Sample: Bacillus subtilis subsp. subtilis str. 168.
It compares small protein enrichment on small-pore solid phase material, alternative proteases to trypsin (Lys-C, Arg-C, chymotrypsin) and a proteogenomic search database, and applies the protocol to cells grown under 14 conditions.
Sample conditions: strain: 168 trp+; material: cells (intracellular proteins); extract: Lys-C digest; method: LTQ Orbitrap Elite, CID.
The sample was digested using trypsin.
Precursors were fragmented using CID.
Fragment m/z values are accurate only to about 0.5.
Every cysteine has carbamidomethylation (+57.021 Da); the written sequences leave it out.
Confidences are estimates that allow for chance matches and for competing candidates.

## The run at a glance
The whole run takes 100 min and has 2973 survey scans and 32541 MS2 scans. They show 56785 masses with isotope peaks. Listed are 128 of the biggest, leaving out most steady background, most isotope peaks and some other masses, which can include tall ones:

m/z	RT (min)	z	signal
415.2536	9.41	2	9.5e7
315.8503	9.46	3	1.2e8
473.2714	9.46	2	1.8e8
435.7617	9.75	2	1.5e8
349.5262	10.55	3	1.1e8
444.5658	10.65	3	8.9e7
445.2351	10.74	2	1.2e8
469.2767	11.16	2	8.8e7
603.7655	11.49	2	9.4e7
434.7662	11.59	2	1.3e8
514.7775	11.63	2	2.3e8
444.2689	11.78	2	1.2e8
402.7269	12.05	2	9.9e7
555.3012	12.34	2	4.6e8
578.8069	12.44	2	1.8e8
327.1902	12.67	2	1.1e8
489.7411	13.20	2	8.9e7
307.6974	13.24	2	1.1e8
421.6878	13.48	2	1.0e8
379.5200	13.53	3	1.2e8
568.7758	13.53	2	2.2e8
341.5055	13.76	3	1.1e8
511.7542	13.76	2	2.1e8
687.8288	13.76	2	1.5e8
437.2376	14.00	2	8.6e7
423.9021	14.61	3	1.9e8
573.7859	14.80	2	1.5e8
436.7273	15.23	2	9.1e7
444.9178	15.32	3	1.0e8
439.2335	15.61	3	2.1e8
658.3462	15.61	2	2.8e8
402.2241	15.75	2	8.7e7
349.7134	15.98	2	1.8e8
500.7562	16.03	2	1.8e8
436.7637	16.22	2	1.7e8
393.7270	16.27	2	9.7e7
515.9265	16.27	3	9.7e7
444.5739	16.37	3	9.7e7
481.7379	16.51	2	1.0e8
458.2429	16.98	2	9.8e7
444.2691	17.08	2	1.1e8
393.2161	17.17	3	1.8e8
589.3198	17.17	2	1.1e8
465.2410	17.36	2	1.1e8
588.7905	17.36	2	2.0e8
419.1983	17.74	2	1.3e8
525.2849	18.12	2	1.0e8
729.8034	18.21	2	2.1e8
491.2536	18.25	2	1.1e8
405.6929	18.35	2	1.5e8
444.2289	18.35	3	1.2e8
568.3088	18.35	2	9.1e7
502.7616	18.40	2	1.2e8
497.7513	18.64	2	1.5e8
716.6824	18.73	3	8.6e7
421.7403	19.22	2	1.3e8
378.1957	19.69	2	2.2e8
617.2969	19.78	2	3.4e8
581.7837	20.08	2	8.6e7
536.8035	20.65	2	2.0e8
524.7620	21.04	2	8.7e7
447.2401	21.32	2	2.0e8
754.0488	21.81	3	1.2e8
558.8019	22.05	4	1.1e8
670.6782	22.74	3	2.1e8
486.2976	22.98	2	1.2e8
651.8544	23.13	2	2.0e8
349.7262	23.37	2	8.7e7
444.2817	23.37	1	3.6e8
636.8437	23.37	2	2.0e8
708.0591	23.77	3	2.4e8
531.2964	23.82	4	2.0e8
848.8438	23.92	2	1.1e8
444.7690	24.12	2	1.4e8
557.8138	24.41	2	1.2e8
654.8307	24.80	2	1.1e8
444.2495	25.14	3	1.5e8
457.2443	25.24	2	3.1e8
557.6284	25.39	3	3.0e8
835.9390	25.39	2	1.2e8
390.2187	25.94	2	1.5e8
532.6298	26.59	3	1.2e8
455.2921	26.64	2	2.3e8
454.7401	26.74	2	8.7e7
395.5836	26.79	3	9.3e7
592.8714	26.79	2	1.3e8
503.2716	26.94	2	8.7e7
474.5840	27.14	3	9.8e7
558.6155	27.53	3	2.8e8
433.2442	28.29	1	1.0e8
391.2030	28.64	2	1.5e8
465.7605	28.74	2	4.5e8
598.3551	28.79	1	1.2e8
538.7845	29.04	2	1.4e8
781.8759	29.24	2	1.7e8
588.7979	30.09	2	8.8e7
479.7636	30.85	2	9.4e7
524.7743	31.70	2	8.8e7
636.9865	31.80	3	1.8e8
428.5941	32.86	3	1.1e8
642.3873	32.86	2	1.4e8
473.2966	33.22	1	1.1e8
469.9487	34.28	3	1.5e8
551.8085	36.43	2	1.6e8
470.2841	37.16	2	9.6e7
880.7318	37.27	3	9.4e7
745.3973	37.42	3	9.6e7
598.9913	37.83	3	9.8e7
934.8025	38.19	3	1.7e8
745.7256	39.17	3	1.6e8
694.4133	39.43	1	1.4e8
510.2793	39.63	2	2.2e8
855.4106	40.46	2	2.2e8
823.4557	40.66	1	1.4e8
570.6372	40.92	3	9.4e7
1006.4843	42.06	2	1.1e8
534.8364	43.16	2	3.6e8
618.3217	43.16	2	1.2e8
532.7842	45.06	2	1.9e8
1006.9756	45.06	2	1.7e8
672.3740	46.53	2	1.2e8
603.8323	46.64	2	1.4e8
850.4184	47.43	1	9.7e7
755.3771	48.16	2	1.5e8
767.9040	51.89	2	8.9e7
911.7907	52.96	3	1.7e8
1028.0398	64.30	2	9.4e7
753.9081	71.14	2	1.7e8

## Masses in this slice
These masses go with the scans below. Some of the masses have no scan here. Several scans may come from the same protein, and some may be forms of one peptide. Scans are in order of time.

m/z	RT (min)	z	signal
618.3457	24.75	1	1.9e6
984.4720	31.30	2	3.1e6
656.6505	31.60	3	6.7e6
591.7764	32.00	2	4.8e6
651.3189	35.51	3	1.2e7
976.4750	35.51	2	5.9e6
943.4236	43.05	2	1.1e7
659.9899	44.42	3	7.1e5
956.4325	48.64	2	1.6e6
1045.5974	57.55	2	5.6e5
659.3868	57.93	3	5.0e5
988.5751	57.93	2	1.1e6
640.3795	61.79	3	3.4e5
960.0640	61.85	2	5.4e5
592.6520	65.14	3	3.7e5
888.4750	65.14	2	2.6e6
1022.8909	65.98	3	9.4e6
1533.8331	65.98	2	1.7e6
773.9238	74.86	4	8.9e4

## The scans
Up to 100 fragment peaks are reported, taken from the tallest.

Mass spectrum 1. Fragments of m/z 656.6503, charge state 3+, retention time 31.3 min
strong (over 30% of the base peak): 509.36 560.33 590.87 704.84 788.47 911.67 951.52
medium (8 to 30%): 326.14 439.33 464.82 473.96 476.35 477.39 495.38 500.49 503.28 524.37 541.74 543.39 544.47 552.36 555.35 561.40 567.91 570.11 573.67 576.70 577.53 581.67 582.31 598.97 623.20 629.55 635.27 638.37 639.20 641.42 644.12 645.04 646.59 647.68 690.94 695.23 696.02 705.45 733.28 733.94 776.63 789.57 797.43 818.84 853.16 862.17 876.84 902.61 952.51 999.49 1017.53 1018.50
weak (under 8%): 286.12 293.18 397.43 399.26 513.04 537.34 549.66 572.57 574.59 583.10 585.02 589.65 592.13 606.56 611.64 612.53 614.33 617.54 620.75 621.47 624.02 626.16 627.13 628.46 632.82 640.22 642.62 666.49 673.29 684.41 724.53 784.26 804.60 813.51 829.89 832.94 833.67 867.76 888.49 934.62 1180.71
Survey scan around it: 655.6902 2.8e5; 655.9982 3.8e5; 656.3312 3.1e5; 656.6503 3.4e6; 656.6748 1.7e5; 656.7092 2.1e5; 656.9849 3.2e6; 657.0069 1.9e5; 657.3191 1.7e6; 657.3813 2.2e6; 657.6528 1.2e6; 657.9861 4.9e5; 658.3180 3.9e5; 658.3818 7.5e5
Assignments:
| m/z | ion |
|---|---|
| 911.67 | b16^2 |
| 560.33 | y5 |
| 788.47 | y7 |
| 951.52 | y8 |
| 590.87 | b10^2 |
| 509.36 | b9^2 |
| 704.84 | b12^2 |
| 862.17 | b15^2 |
| 439.33 | b4-17 |
| 1017.53 | b9 |
| 476.35 | y8^2 |
| 641.42 | y6-18 |
| 473.96 | b8^2 |
| 696.02 | b12-18^2 |
| 902.61 | b16-18^2 |
| 789.57 | y7+i |
| 555.35 | b5 |
| 561.40 | y5+i |
| 952.51 | y8+i |
| 1018.50 | b9+i |
| 797.43 | b14^2 |
| 500.49 | b9-18^2 |
| 503.28 | y4 |
| 733.28 | b13^2 |
| 666.49 | b6-18 |
| 684.41 | b6 |
| 537.34 | b5-18 |
| 813.51 | b7-18 |
| 399.26 | b3 |
| 1180.71 | b10 |
Sequence: ELRGVEM(+15.99)DAYEVGQEVK
How sure: 99%
Source protein: Large ribosomal subunit protein uL3 (rplC, P42920)

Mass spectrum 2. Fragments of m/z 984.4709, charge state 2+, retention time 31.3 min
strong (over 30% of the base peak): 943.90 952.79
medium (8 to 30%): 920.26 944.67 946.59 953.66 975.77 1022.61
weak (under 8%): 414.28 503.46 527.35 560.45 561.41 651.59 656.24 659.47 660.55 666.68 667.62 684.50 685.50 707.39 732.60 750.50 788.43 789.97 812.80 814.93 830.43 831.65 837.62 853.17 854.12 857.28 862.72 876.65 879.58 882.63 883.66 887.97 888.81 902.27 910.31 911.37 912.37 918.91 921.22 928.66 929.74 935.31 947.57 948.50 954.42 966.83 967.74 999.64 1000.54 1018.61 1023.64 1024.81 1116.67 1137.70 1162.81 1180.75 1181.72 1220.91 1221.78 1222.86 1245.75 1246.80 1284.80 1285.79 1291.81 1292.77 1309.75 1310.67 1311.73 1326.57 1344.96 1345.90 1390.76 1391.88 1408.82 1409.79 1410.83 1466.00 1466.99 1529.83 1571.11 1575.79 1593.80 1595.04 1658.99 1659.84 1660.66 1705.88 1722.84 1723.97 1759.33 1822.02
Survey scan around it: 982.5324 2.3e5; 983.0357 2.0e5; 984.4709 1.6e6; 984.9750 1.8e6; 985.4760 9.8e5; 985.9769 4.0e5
Same neutral mass as scan 1, at another charge and at about the same time. The peaks in common include scan 1's b6, b10, y5 and y7.
Assignments:
| m/z | ion |
|---|---|
| 920.26 | y16^2 |
| 1022.61 | y9 |
| 975.77 | prec-18^2 |
| 946.59 | b8 |
| 659.47 | y6 |
| 1309.75 | b11 |
| 1408.82 | b12 |
| 788.43 | y7 |
| 560.45 | y5 |
| 1023.64 | y9+i |
| 1722.84 | b15 |
| 1310.67 | b11+i |
| 1409.79 | b12+i |
| 684.50 | b6 |
| 947.57 | b8+i |
| 1180.75 | b10 |
| 1292.77 | b11-17 |
| 1390.76 | b12-18 |
| 1723.97 | b15+i |
| 1284.80 | y11 |
| 1391.88 | b12-18+i |
| 1181.72 | b10+i |
| 561.41 | y5+i |
| 685.50 | b6+i |
| 660.55 | y6+i |
Sequence: ELRGVEM(+15.99)DAYEVGQEVK
How sure: 99%
Source protein: Large ribosomal subunit protein uL3 (rplC, P42920)

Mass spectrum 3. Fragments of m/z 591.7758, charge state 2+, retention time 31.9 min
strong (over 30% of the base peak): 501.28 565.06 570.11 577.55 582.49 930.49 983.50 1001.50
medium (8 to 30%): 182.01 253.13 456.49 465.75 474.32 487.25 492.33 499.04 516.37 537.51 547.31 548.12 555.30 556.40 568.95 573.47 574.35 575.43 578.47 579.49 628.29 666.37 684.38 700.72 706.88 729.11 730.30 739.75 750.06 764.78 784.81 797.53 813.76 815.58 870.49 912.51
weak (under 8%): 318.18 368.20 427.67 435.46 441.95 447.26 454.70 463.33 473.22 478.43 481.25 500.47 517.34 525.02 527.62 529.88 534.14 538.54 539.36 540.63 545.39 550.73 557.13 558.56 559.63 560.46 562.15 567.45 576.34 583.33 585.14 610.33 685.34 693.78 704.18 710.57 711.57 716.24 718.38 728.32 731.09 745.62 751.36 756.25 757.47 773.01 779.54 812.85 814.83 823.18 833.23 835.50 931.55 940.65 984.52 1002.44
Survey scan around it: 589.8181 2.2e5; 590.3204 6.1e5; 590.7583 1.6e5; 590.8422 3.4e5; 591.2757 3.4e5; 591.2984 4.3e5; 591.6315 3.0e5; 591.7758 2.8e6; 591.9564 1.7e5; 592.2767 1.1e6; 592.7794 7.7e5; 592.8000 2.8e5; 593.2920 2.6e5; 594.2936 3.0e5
Assignments:
| m/z | ion |
|---|---|
| 501.28 | b9^2 |
| 1001.50 | b9 |
| 582.49 | prec-18^2 |
| 983.50 | b9-18 |
| 930.49 | b8 |
| 555.30 | b5 |
| 666.37 | b6-18 |
| 815.58 | b7 |
| 912.51 | b8-18 |
| 684.38 | b6 |
| 465.75 | b8^2 |
| 182.01 | y1 |
| 253.13 | y2 |
| 628.29 | y5 |
| 556.40 | b5+i |
| 481.25 | y4-18 |
| 1002.44 | b9+i |
| 685.34 | b6+i |
| 610.33 | y5-18 |
| 931.55 | b8+i |
| 368.20 | y3 |
Sequence: ELRGVEMDAY
How sure: 99%
Source protein: Large ribosomal subunit protein uL3 (rplC, P42920)

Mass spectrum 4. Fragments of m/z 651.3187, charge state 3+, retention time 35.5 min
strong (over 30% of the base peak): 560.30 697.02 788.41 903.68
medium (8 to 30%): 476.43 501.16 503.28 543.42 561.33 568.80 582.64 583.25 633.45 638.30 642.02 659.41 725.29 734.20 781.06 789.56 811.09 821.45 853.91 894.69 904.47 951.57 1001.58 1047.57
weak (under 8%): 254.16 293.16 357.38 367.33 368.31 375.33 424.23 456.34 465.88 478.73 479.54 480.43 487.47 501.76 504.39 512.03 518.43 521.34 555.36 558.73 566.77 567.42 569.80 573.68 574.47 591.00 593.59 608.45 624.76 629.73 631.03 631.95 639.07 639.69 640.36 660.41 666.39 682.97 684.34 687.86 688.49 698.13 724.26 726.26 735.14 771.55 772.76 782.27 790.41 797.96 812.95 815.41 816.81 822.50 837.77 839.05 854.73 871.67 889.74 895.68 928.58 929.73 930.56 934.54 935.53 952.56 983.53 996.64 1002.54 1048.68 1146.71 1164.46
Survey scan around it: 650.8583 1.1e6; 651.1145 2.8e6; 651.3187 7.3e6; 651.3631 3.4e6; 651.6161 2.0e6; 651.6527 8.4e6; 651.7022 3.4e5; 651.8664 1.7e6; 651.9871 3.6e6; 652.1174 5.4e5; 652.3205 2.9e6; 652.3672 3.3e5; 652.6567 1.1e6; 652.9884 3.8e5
Relative to scan 2, the neutral mass is about 15.99 Da lighter. Recurring here: that scan's b6, y5, y6 and y7. Shifted by that mass: that scan's b10 to 1164.46.
Assignments:
| m/z | ion |
|---|---|
| 903.68 | b16^2 |
| 560.30 | y5 |
| 697.02 | b12^2 |
| 788.41 | y7 |
| 659.41 | y6 |
| 582.64 | b10^2 |
| 1001.58 | b9 |
| 853.91 | b15^2 |
| 561.33 | y5+i |
| 725.29 | b13^2 |
| 476.43 | y8^2 |
| 951.57 | y8 |
| 503.28 | y4 |
| 501.16 | b9^2 |
| 638.30 | b11-18^2 |
| 660.41 | y6+i |
| 1002.54 | b9+i |
| 952.56 | y8+i |
| 684.34 | b6 |
| 375.33 | y3 |
| 504.39 | y4+i |
| 456.34 | b4 |
| 815.41 | b7 |
| 555.36 | b5 |
| 1164.46 | b10 |
| 666.39 | b6-18 |
Sequence: ELRGVEMDAYEVGQEVK
How sure: 99%
Source protein: Large ribosomal subunit protein uL3 (rplC, P42920)

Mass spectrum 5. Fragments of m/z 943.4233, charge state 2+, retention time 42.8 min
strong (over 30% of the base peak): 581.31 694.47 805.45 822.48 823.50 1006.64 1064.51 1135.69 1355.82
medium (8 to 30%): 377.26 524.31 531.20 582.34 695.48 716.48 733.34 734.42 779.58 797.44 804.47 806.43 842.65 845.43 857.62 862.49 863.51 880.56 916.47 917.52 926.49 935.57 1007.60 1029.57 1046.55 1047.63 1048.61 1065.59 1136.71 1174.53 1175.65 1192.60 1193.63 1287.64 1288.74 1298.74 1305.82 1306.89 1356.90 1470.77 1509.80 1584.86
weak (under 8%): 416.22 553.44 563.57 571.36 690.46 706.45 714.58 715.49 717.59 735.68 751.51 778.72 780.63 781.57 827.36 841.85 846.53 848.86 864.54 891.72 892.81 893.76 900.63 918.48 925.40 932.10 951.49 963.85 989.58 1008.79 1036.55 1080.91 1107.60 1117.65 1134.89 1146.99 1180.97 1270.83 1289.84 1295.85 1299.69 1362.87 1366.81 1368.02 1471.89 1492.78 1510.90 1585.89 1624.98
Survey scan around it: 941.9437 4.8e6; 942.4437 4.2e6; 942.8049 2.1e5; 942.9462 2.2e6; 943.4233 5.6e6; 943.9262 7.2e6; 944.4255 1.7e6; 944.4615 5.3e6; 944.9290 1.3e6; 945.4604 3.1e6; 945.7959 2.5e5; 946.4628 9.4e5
Assignments:
| m/z | ion |
|---|---|
| 822.48 | y7 |
| 581.31 | y5 |
| 1006.64 | y9 |
| 694.47 | y6 |
| 1135.69 | y10 |
| 1355.82 | y12 |
| 805.45 | y7-17 |
| 823.50 | y7+i |
| 1064.51 | b10 |
| 1305.82 | b12 |
| 1192.60 | b11 |
| 1007.60 | y9+i |
| 1136.71 | y10+i |
| 857.62 | y15^2 |
| 935.57 | y8 |
| 734.42 | b7-17 |
| 1046.55 | b10-18 |
| 1065.59 | b10+i |
| 1287.64 | b12-18 |
| 1306.89 | b12+i |
| 1288.74 | b12-18+i |
| 531.20 | b5 |
| 804.47 | y7-18 |
| 695.48 | y6+i |
| 1356.90 | y12+i |
| 582.34 | y5+i |
| 806.43 | y7-17+i |
| 1174.53 | b11-18 |
| 524.31 | y4 |
| 880.56 | b8 |
| 377.26 | y3 |
| 1298.74 | y11 |
| 1584.86 | y14 |
| 1193.63 | b11+i |
| 862.49 | b8-18 |
| 1175.65 | b11-18+i |
| 1470.77 | y13 |
| 733.34 | b7-18 |
| 1509.80 | b14 |
| 751.51 | b7 |
| 1510.90 | b14+i |
| 571.36 | b6-17 |
| 1117.65 | y10-18 |
| 1299.69 | y11+i |
| 1471.89 | y13+i |
| 416.22 | b4 |
| 1585.89 | y14+i |
| 951.49 | b9 |
| 1492.78 | b14-17 |
| 1036.55 | a10 |
| 989.58 | y9-17 |
Sequence: TAENDGYEAIQLGFDDK
How sure: 99%
Source protein: Large ribosomal subunit protein uL3 (rplC, P42920)

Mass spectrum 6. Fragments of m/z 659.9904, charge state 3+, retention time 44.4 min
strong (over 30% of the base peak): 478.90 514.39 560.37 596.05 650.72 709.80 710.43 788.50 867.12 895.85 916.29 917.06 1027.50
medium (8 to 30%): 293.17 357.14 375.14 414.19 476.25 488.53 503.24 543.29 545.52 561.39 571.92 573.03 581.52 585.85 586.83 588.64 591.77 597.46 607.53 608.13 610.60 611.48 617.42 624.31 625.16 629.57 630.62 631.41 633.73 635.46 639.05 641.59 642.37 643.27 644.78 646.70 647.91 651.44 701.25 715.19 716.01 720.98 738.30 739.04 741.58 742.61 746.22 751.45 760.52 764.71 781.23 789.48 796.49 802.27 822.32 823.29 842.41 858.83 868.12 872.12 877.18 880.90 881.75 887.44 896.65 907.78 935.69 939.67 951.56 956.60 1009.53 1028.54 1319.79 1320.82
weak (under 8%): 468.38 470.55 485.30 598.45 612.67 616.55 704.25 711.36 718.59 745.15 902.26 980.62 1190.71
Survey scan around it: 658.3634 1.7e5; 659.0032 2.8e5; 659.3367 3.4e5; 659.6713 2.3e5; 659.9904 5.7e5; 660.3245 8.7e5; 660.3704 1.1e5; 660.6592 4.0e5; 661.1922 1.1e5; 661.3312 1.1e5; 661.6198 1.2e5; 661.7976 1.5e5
Against scan 4, this peptide measures about 26.02 Da heavier. The peaks in common include that scan's y3, y4, y5, y7, y8 and y8^2. Moved by the same mass, divided by the ion's charge: scan 4's b6 to 710.43, b9 to 1027.50, b9^2 to 514.39, b10 to 1190.71, b10^2 to 596.05.
Assignments:
| m/z | ion |
|---|---|
| 560.37 | y5 |
| 916.29 | b16^2 |
| 1027.50 | b9 |
| 867.12 | b15^2 |
| 788.50 | y7 |
| 478.90 | b8^2 |
| 514.39 | b9^2 |
| 596.05 | b10^2 |
| 709.80 | b12^2 |
| 710.43 | b6 |
| 1028.54 | b9+i |
| 503.24 | y4 |
| 738.30 | b13^2 |
| 561.39 | y5+i |
| 951.56 | y8 |
| 789.48 | y7+i |
| 476.25 | y8^2 |
| 543.29 | y5-17 |
| 1009.53 | b9-18 |
| 375.14 | y3 |
| 485.30 | y4-18 |
| 711.36 | b6+i |
| 1190.71 | b10 |
Sequence: (+26.02)-ELRGVEMDAYEVGQEVK
How sure: 65%
Source protein: Large ribosomal subunit protein uL3 (rplC, P42920), if the peptide is right

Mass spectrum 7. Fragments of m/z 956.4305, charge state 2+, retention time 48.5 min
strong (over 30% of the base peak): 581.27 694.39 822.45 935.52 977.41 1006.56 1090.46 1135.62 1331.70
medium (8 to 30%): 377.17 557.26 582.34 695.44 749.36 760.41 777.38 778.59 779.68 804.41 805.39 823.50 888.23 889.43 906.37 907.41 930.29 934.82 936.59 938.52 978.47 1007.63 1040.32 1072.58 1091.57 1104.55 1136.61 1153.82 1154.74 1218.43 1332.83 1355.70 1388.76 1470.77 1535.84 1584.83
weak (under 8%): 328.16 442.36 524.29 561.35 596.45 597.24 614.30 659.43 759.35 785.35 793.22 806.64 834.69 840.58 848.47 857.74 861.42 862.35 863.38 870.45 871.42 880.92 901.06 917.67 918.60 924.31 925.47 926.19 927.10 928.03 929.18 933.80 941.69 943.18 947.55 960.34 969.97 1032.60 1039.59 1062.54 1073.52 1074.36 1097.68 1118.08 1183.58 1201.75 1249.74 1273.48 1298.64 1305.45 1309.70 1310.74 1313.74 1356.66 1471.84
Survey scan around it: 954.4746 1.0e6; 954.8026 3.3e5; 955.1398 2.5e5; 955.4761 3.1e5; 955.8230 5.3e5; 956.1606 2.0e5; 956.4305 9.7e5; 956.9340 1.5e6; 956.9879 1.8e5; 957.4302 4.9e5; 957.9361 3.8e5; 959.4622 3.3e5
Compared with scan 5, this peptide measures about 26.01 Da heavier. Recurring here: that scan's y7, y8, y9, y10, y11, y12, y13 and y14. Shifted by that mass: scan 5's b4 to 442.36, b5 to 557.26, b7 to 777.38, b8 to 906.37, b9 to 977.41.
Assignments:
| m/z | ion |
|---|---|
| 822.45 | y7 |
| 694.39 | y6 |
| 1006.56 | y9 |
| 1331.70 | b12 |
| 581.27 | y5 |
| 1090.46 | b10 |
| 977.41 | b9 |
| 935.52 | y8 |
| 1135.62 | y10 |
| 906.37 | b8 |
| 1136.61 | y10+i |
| 805.39 | y7-17 |
| 1332.83 | b12+i |
| 777.38 | b7 |
| 889.43 | b8-17 |
| 1355.70 | y12 |
| 1218.43 | b11 |
| 1091.57 | b10+i |
| 823.50 | y7+i |
| 749.36 | a7 |
| 978.47 | b9+i |
| 804.41 | y7-18 |
| 1072.58 | b10-18 |
| 1007.63 | y9+i |
| 1584.83 | y14 |
| 557.26 | b5 |
| 1470.77 | y13 |
| 695.44 | y6+i |
| 936.59 | y8+i |
| 1388.76 | b13 |
| 907.41 | b8+i |
| 760.41 | b7-17 |
| 1535.84 | b14 |
| 377.17 | y3 |
| 582.34 | y5+i |
| 1298.64 | y11 |
| 1356.66 | y12+i |
| 759.35 | b7-18 |
| 960.34 | b9-17 |
| 597.24 | b6-17 |
| 328.16 | b3 |
| 524.29 | y4 |
| 947.55 | prec-18^2 |
| 1313.74 | b12-18 |
| 1471.84 | y13+i |
| 1062.54 | a10 |
| 614.30 | b6 |
| 442.36 | b4 |
Sequence: (+26.02)-TAENDGYEAIQLGFDDK
How sure: 85%
Source protein: Large ribosomal subunit protein uL3 (rplC, P42920)

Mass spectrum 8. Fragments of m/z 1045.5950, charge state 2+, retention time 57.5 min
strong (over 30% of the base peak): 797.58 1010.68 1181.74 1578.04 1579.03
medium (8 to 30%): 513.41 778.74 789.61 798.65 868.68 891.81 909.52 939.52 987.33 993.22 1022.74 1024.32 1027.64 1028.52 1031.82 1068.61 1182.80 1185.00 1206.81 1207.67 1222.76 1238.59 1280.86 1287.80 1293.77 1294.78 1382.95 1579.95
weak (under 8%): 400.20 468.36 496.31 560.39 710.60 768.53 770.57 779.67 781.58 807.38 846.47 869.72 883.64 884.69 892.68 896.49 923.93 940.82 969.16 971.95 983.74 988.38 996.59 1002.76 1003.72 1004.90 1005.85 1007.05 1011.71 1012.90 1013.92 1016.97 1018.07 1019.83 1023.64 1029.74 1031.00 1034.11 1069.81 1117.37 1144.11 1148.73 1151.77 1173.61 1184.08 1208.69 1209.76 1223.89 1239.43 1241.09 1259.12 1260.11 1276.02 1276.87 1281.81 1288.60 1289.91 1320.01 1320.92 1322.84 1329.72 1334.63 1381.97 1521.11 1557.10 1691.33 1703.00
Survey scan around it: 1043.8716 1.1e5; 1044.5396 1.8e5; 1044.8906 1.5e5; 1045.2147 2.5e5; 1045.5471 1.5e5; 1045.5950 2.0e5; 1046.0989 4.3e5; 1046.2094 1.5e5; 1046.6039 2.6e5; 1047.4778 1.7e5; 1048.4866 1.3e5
Assignments:
| m/z | ion |
|---|---|
| 1578.04 | y15 |
| 1579.03 | y15+i |
| 797.58 | y7 |
| 1181.74 | y11 |
| 868.68 | y8 |
| 1293.77 | b13 |
| 1068.61 | y10 |
| 939.52 | y9 |
| 513.41 | b5 |
| 1280.86 | y12 |
| 1182.80 | y11+i |
| 798.65 | y7+i |
| 789.61 | y15^2 |
| 1222.76 | b12 |
| 909.52 | b9 |
| 1022.74 | b10 |
| 1294.78 | b13+i |
| 1382.95 | y13+i |
| 1381.97 | y13 |
| 496.31 | b5-17 |
| 869.72 | y8+i |
| 1151.77 | b11 |
| 1703.00 | b17 |
| 400.20 | b4 |
| 1223.89 | b12+i |
| 1069.81 | y10+i |
| 1281.81 | y12+i |
Sequence: NGDLIPVTVIEAAPNVVLQK
How sure: 99%
Source protein: Large ribosomal subunit protein uL3 (rplC, P42920)

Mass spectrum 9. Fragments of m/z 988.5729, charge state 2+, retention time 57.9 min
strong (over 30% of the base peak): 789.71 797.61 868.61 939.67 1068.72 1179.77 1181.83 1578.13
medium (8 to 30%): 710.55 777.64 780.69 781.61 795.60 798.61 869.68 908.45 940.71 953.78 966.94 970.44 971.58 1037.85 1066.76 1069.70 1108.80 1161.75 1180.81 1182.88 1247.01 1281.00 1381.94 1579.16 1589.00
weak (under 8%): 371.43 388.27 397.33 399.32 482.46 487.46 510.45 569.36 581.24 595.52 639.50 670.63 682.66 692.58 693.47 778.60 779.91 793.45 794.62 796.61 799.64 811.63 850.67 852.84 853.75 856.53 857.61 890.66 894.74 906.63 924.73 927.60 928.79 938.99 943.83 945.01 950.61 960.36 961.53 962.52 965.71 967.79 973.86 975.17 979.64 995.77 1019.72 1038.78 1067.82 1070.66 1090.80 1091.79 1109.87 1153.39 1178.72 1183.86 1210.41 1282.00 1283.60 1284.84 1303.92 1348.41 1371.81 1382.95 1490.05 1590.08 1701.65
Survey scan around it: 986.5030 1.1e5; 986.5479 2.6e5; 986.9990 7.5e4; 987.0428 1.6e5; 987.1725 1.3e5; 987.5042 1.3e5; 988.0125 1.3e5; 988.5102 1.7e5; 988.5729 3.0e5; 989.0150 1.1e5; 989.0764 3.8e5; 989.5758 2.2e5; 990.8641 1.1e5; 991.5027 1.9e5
Against scan 8, this peptide measures about 114.04 Da lighter. Recurring here: that scan's y8, y9, y10, y11, y12, y13, y15 and y15^2. Moved by the same mass: scan 8's b5 to 399.32 (b4 here), b9 to 795.60 (b8 here), b11 to 1037.85 (b10 here), b12 to 1108.80 (b11 here), b13 to 1179.77 (b12 here).
Assignments:
| m/z | ion |
|---|---|
| 797.61 | y7 |
| 868.61 | y8 |
| 789.71 | y15^2 |
| 1181.83 | y11 |
| 1578.13 | y15 |
| 1179.77 | b12 |
| 1068.72 | y10 |
| 939.67 | y9 |
| 1108.80 | b11 |
| 1579.16 | y15+i |
| 1182.88 | y11+i |
| 798.61 | y7+i |
| 795.60 | b8 |
| 869.68 | y8+i |
| 1069.70 | y10+i |
| 1381.94 | y13 |
| 1281.00 | y12 |
| 940.71 | y9+i |
| 1180.81 | b12+i |
| 1037.85 | b10 |
| 1161.75 | b12-18 |
| 1589.00 | b16 |
| 780.69 | y15-18^2 or y7-17 |
| 777.64 | b8-18 |
| 1382.95 | y13+i |
| 1282.00 | y12+i |
| 1090.80 | b11-18 |
| 1109.87 | b11+i |
| 979.64 | prec-18^2 |
| 796.61 | b8+i |
| 487.46 | y4 |
| 1091.79 | b11-18+i |
| 1490.05 | b15 |
| 388.27 | y3 |
| 595.52 | b6 |
| 1590.08 | b16+i |
| 399.32 | b4 |
| 890.66 | b9-18 |
| 1038.78 | b10+i |
| 850.67 | y8-18 |
| 1019.72 | b10-18 |
Sequence: GDLIPVTVIEAAPNVVLQK
How sure: 99%
Source protein: Large ribosomal subunit protein uL3 (rplC, P42920)

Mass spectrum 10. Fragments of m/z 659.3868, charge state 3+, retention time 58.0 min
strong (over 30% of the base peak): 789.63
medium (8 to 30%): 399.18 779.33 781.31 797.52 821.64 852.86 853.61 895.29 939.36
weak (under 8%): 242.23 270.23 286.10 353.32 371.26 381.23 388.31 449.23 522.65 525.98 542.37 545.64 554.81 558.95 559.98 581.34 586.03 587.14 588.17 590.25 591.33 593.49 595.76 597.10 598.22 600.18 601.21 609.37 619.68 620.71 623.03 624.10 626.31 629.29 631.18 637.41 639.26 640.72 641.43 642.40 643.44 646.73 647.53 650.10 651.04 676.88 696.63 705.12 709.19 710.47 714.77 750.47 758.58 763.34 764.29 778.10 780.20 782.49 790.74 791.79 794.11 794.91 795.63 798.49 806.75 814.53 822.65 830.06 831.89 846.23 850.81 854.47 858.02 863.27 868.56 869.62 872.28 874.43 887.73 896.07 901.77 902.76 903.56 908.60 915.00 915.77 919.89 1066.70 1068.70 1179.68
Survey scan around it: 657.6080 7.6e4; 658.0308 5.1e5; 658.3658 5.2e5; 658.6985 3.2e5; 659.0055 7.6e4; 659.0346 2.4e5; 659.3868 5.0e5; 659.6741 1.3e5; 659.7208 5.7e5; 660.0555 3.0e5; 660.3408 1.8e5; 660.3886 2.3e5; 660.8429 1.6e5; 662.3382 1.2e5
The same neutral mass as scan 9, in a different charge state and at about the same time. Recurring here: scan 9's b4, y3, y7, y8, y9 and y15^2.
Assignments:
| m/z | ion |
|---|---|
| 789.63 | y15^2 |
| 797.52 | y7 |
| 399.18 | b4 |
| 781.31 | y15-17^2 |
| 779.33 | y7-18 |
| 939.36 | y9 |
| 591.33 | y11^2 |
| 798.49 | y7+i |
| 286.10 | b3 |
| 868.56 | y8 |
| 902.76 | y17^2 |
| 388.31 | y3 |
| 869.62 | y8+i |
Sequence: GDLIPVTVIEAAPNVVLQK
How sure: 99%
Source protein: Large ribosomal subunit protein uL3 (rplC, P42920)

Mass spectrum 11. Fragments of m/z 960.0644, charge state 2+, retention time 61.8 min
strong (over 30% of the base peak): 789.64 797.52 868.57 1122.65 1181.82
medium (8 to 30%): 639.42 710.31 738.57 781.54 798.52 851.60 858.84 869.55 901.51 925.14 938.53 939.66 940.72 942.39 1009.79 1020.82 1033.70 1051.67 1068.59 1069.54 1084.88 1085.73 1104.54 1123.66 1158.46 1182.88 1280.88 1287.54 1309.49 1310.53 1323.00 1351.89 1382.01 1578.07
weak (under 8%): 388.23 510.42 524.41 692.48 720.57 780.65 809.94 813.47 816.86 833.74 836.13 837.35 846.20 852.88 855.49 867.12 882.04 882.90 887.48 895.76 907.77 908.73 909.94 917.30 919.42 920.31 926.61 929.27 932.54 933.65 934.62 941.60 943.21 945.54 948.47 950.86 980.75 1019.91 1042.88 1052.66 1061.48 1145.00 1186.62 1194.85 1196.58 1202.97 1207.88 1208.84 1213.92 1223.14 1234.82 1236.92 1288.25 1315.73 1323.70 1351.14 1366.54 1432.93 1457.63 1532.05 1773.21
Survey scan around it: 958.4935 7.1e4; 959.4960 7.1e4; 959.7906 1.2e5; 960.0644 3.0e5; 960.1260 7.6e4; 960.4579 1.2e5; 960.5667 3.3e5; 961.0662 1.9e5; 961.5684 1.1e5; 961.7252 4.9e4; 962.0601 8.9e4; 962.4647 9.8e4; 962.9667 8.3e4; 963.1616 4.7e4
Relative to scan 9, this peptide measures about 57.02 Da lighter. Recurring here: that scan's y8, y9, y10, y11, y12, y13, y15 and y15^2. Moved by the same mass: scan 9's b8 to 738.57 (b7 here), b10 to 980.75 (b9 here), b11 to 1051.67 (b10 here), b12 to 1122.65 (b11 here), b15 to 1432.93 (b14 here).
Assignments:
| m/z | ion |
|---|---|
| 797.52 | y7 |
| 789.64 | y15^2 |
| 868.57 | y8 |
| 1122.65 | b11 |
| 1181.82 | y11 |
| 939.66 | y9 |
| 1068.59 | y10 |
| 1051.67 | b10 |
| 798.52 | y7+i |
| 869.55 | y8+i |
| 738.57 | b7 |
| 1578.07 | y15 |
| 1123.66 | b11+i |
| 1280.88 | y12 |
| 940.72 | y9+i |
| 1382.01 | y13 |
| 851.60 | b8 |
| 1182.88 | y11+i |
| 1033.70 | b10-18 |
| 1069.54 | y10+i |
| 639.42 | b6 |
| 720.57 | b7-18 |
| 388.23 | y3 |
| 1532.05 | b15 |
| 846.20 | y16^2 |
| 1315.73 | b13-18 |
| 1432.93 | b14 |
| 1052.66 | b10+i |
| 510.42 | a5 |
| 833.74 | b8-18 |
| 980.75 | b9 |
| 1773.21 | b17 |
Sequence: DLIPVTVIEAAPNVVLQK
How sure: 99%
Source protein: Large ribosomal subunit protein uL3 (rplC, P42920)

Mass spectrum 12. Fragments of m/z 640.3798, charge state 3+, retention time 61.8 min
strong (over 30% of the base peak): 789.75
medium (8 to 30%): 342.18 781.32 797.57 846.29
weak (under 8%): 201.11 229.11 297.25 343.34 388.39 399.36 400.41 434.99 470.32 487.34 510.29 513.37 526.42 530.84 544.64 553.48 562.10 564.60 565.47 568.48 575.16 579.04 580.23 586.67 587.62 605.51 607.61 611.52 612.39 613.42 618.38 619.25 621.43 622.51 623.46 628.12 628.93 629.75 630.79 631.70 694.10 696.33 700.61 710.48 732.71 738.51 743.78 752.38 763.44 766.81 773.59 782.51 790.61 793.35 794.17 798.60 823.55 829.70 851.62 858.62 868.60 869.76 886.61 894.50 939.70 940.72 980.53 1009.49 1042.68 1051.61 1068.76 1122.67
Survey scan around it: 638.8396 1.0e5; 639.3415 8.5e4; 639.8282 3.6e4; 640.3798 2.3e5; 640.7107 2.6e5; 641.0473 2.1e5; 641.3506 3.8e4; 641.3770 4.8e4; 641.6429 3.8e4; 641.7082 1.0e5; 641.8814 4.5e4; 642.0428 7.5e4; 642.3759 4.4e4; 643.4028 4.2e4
Same neutral mass as scan 11, at another charge and at about the same time. Recurring here: scan 11's b11, y7, y8, y9, y15^2 and y16^2.
Assignments:
| m/z | ion |
|---|---|
| 789.75 | y15^2 |
| 797.57 | y7 |
| 846.29 | y16^2 |
| 781.32 | y15-17^2 |
| 342.18 | b3 |
| 399.36 | y7^2 |
| 868.60 | y8 |
| 229.11 | b2 |
| 201.11 | a2 |
| 798.60 | y7+i |
| 710.48 | a7 |
| 487.34 | y4 |
| 939.70 | y9 |
| 1122.67 | b11 |
| 869.76 | y8+i |
| 940.72 | y9+i |
Sequence: DLIPVTVIEAAPNVVLQK
How sure: 99%
Source protein: Large ribosomal subunit protein uL3 (rplC, P42920)

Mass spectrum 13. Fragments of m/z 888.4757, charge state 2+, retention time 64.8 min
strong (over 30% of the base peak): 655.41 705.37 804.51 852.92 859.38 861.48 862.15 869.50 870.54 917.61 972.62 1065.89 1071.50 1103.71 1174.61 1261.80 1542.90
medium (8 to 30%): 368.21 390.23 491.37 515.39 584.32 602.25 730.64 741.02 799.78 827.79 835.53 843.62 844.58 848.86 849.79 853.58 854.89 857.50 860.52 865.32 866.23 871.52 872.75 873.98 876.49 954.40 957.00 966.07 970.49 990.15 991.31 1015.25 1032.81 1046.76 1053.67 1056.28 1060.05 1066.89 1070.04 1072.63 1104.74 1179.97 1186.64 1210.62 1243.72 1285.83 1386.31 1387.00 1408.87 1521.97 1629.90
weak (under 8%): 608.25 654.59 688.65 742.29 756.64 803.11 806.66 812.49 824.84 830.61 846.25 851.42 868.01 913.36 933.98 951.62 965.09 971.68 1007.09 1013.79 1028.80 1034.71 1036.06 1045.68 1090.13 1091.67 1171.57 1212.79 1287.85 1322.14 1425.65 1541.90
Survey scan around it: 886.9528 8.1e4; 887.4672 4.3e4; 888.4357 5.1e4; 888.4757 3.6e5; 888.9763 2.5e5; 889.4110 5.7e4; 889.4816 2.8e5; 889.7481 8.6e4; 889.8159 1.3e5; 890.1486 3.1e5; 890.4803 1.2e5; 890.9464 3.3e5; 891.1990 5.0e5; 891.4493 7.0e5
Assignments:
| m/z | ion |
|---|---|
| 1103.71 | y11 |
| 804.51 | y8 |
| 859.38 | b8 |
| 705.37 | y7 |
| 1071.50 | b10 |
| 917.61 | y9 |
| 1542.90 | b15 |
| 1174.61 | y12 |
| 972.62 | b9 |
| 655.41 | b6-18 |
| 1261.80 | y13 |
| 1285.83 | b12 |
| 1387.00 | b13 |
| 368.21 | b3 |
| 1046.76 | y10 |
| 1186.64 | b11 |
| 1408.87 | y14 |
| 515.39 | b4 |
| 491.37 | y5 |
| 584.32 | b5-18 |
| 1053.67 | b10-18 |
| 390.23 | y4 |
| 860.52 | b8+i |
| 1072.63 | b10+i |
| 730.64 | b7 |
| 1521.97 | y15 |
| 602.25 | b5 |
| 1104.74 | y11+i |
| 1629.90 | b16 |
| 1243.72 | y13-18 |
| 1028.80 | y10-18 |
Sequence: (+26.02)-VEIFSAGEIVDVTGVSK
How sure: 90%
Source protein: Large ribosomal subunit protein uL3 (rplC, P42920)

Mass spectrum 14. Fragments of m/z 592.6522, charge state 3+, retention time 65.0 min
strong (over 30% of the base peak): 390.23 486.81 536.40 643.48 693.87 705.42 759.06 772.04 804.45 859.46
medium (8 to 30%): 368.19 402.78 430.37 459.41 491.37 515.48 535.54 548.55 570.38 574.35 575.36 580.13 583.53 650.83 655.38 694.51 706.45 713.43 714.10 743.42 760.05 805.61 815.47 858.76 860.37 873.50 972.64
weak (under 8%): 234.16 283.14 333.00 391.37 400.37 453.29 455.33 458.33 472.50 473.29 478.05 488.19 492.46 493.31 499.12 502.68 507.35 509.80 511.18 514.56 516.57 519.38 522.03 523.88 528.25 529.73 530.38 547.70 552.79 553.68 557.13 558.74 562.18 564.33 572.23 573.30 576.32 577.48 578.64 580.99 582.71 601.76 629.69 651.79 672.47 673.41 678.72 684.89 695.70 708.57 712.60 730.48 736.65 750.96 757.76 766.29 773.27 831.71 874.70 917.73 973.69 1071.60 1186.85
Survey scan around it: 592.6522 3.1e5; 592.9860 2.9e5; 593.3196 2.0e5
The same neutral mass as scan 13, in a different charge state and at about the same time. The peaks in common include scan 13's b7, b8, b9, b10, y4, y5, y7 and y8.
Assignments:
| m/z | ion |
|---|---|
| 804.45 | y8 |
| 705.42 | y7 |
| 536.40 | b10^2 |
| 486.81 | b9^2 |
| 859.46 | b8 |
| 693.87 | b13^2 |
| 772.04 | b15^2 |
| 643.48 | b12^2 |
| 390.23 | y4 |
| 972.64 | b9 |
| 713.43 | b14-18^2 or b7-17 |
| 491.37 | y5 |
| 574.35 | a5 |
| 459.41 | y9^2 |
| 402.78 | y8^2 |
| 706.45 | y7+i |
| 805.61 | y8+i |
| 430.37 | b8^2 |
| 815.47 | b16^2 |
| 655.38 | b6-18 |
| 860.37 | b8+i |
| 368.19 | b3 |
| 234.16 | y2 |
| 730.48 | b7 |
| 1071.60 | b10 |
| 523.88 | y10^2 |
| 673.41 | b6 |
| 391.37 | y4+i |
| 973.69 | b9+i |
| 492.46 | y5+i |
Sequence: (+26.02)-VEIFSAGEIVDVTGVSK
How sure: 85%
Source protein: Large ribosomal subunit protein uL3 (rplC, P42920)

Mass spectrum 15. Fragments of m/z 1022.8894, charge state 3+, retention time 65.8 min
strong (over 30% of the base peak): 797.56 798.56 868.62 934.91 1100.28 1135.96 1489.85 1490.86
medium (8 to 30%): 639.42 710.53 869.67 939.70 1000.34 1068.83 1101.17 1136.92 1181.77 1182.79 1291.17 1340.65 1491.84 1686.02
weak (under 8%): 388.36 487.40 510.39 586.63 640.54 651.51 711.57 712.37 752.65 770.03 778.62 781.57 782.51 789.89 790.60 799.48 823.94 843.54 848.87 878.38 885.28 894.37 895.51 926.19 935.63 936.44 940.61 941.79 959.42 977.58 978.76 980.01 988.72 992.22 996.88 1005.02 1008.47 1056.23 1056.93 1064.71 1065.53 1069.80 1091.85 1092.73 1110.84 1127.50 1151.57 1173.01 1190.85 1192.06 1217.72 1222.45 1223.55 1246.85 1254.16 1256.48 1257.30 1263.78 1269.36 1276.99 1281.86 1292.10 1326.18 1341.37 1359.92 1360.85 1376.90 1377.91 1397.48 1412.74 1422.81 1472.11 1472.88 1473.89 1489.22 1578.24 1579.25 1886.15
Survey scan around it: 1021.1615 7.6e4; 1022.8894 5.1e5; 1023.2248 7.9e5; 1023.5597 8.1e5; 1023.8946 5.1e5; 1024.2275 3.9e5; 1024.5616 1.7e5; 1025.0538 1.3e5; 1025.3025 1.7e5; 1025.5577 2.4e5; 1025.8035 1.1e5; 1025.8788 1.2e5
Against scan 8, the neutral mass is about 976.47 Da heavier. The peaks in common include that scan's y7, y8, y9, y10 and y11. Moved by the same mass: that scan's b5 to 1489.85 (b14 here), b9 to 1886.15 (b18 here).
Assignments:
| m/z | ion |
|---|---|
| 797.56 | y7 |
| 1489.85 | b14 |
| 1490.86 | b14+i |
| 868.62 | y8 |
| 1100.28 | b21^2 |
| 798.56 | y7+i |
| 934.91 | b18-18^2 |
| 1135.96 | b22^2 |
| 939.70 | y9 |
| 869.67 | y8+i |
| 1181.77 | y11 |
| 1068.83 | y10 |
| 1000.34 | b19^2 |
| 1182.79 | y11+i |
| 1340.65 | b26^2 |
| 1686.02 | b16 |
| 940.61 | y9+i |
| 1069.80 | y10+i |
| 977.58 | b9 |
| 843.54 | b16^2 |
| 1064.71 | b20^2 |
| 487.40 | y4 |
| 978.76 | b9+i |
| 388.36 | y3 |
| 1886.15 | b18 |
| 586.63 | y5 |
| 988.72 | y19^2 |
Sequence: IGMTQVFAENGDLIPVTVIEAAPNVVLQK
How sure: 99%
Source protein: Large ribosomal subunit protein uL3 (rplC, P42920)

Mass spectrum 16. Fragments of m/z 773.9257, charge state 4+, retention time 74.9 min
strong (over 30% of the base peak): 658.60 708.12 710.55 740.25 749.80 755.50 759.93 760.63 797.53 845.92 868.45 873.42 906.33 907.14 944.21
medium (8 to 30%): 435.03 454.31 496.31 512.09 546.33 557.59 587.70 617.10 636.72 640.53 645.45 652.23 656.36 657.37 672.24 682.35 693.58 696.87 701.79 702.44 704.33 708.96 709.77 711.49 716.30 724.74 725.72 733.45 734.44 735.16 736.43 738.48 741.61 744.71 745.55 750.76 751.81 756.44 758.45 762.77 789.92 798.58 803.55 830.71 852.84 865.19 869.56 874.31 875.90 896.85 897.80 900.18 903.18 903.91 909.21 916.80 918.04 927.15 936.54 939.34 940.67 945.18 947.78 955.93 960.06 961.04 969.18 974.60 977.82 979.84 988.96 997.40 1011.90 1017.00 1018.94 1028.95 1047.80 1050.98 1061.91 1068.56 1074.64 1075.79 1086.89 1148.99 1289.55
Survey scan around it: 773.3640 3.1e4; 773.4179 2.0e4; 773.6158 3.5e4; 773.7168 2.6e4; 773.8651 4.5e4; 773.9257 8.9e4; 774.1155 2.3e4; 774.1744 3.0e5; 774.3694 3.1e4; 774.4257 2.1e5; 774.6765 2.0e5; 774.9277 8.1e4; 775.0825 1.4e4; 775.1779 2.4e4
Assignments:
| m/z | ion |
|---|---|
| 797.53 | y7 |
| 868.45 | y8 |
| 845.92 | y16^2 |
| 758.45 | b14^2 |
| 869.56 | y8+i |
| 803.55 | b7 |
| 798.58 | y7+i |
| 656.36 | b6 |
| 960.06 | y18^2 |
| 1289.55 | b12 |
| 1068.56 | y10 |
Sequence: (+26.02)-IGMTQVFAENGDLIPVTVIEAAPNVVLQK
How sure: 35%
Source protein: Large ribosomal subunit protein uL3 (rplC, P42920), if the peptide is right

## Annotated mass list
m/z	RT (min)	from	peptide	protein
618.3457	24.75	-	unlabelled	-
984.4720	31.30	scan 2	ELRGVEM(+15.99)DAYEVGQEVK	rplC
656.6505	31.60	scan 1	ELRGVEM(+15.99)DAYEVGQEVK	rplC
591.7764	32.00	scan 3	ELRGVEMDAY	rplC
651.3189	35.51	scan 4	ELRGVEMDAYEVGQEVK	rplC
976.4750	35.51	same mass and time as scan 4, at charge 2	ELRGVEMDAYEVGQEVK	rplC
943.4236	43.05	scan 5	TAENDGYEAIQLGFDDK	rplC
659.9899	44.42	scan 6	(+26.02)-ELRGVEMDAYEVGQEVK (uncertain)	rplC, if the peptide is right
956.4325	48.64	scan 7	(+26.02)-TAENDGYEAIQLGFDDK	rplC
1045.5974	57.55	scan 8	NGDLIPVTVIEAAPNVVLQK	rplC
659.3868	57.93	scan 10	GDLIPVTVIEAAPNVVLQK	rplC
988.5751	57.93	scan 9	GDLIPVTVIEAAPNVVLQK	rplC
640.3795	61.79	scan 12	DLIPVTVIEAAPNVVLQK	rplC
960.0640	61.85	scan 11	DLIPVTVIEAAPNVVLQK	rplC
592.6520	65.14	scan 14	(+26.02)-VEIFSAGEIVDVTGVSK	rplC
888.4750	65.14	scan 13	(+26.02)-VEIFSAGEIVDVTGVSK	rplC
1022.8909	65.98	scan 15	IGMTQVFAENGDLIPVTVIEAAPNVVLQK	rplC
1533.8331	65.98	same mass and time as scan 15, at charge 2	IGMTQVFAENGDLIPVTVIEAAPNVVLQK	rplC
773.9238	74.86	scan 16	(+26.02)-IGMTQVFAENGDLIPVTVIEAAPNVVLQK (only a guess)	rplC, if the peptide is right

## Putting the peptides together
- Scans 1, 2, 3, 4, 5, 7, 8, 9, 10, 11, 12, 13, 14 and 15: 8 peptides of Large ribosomal subunit protein uL3 (rplC, P42920). These scans cover residues 10-38, 40-56 and 82-115 of its 209 residues. Scans 6 and 16 may belong here too.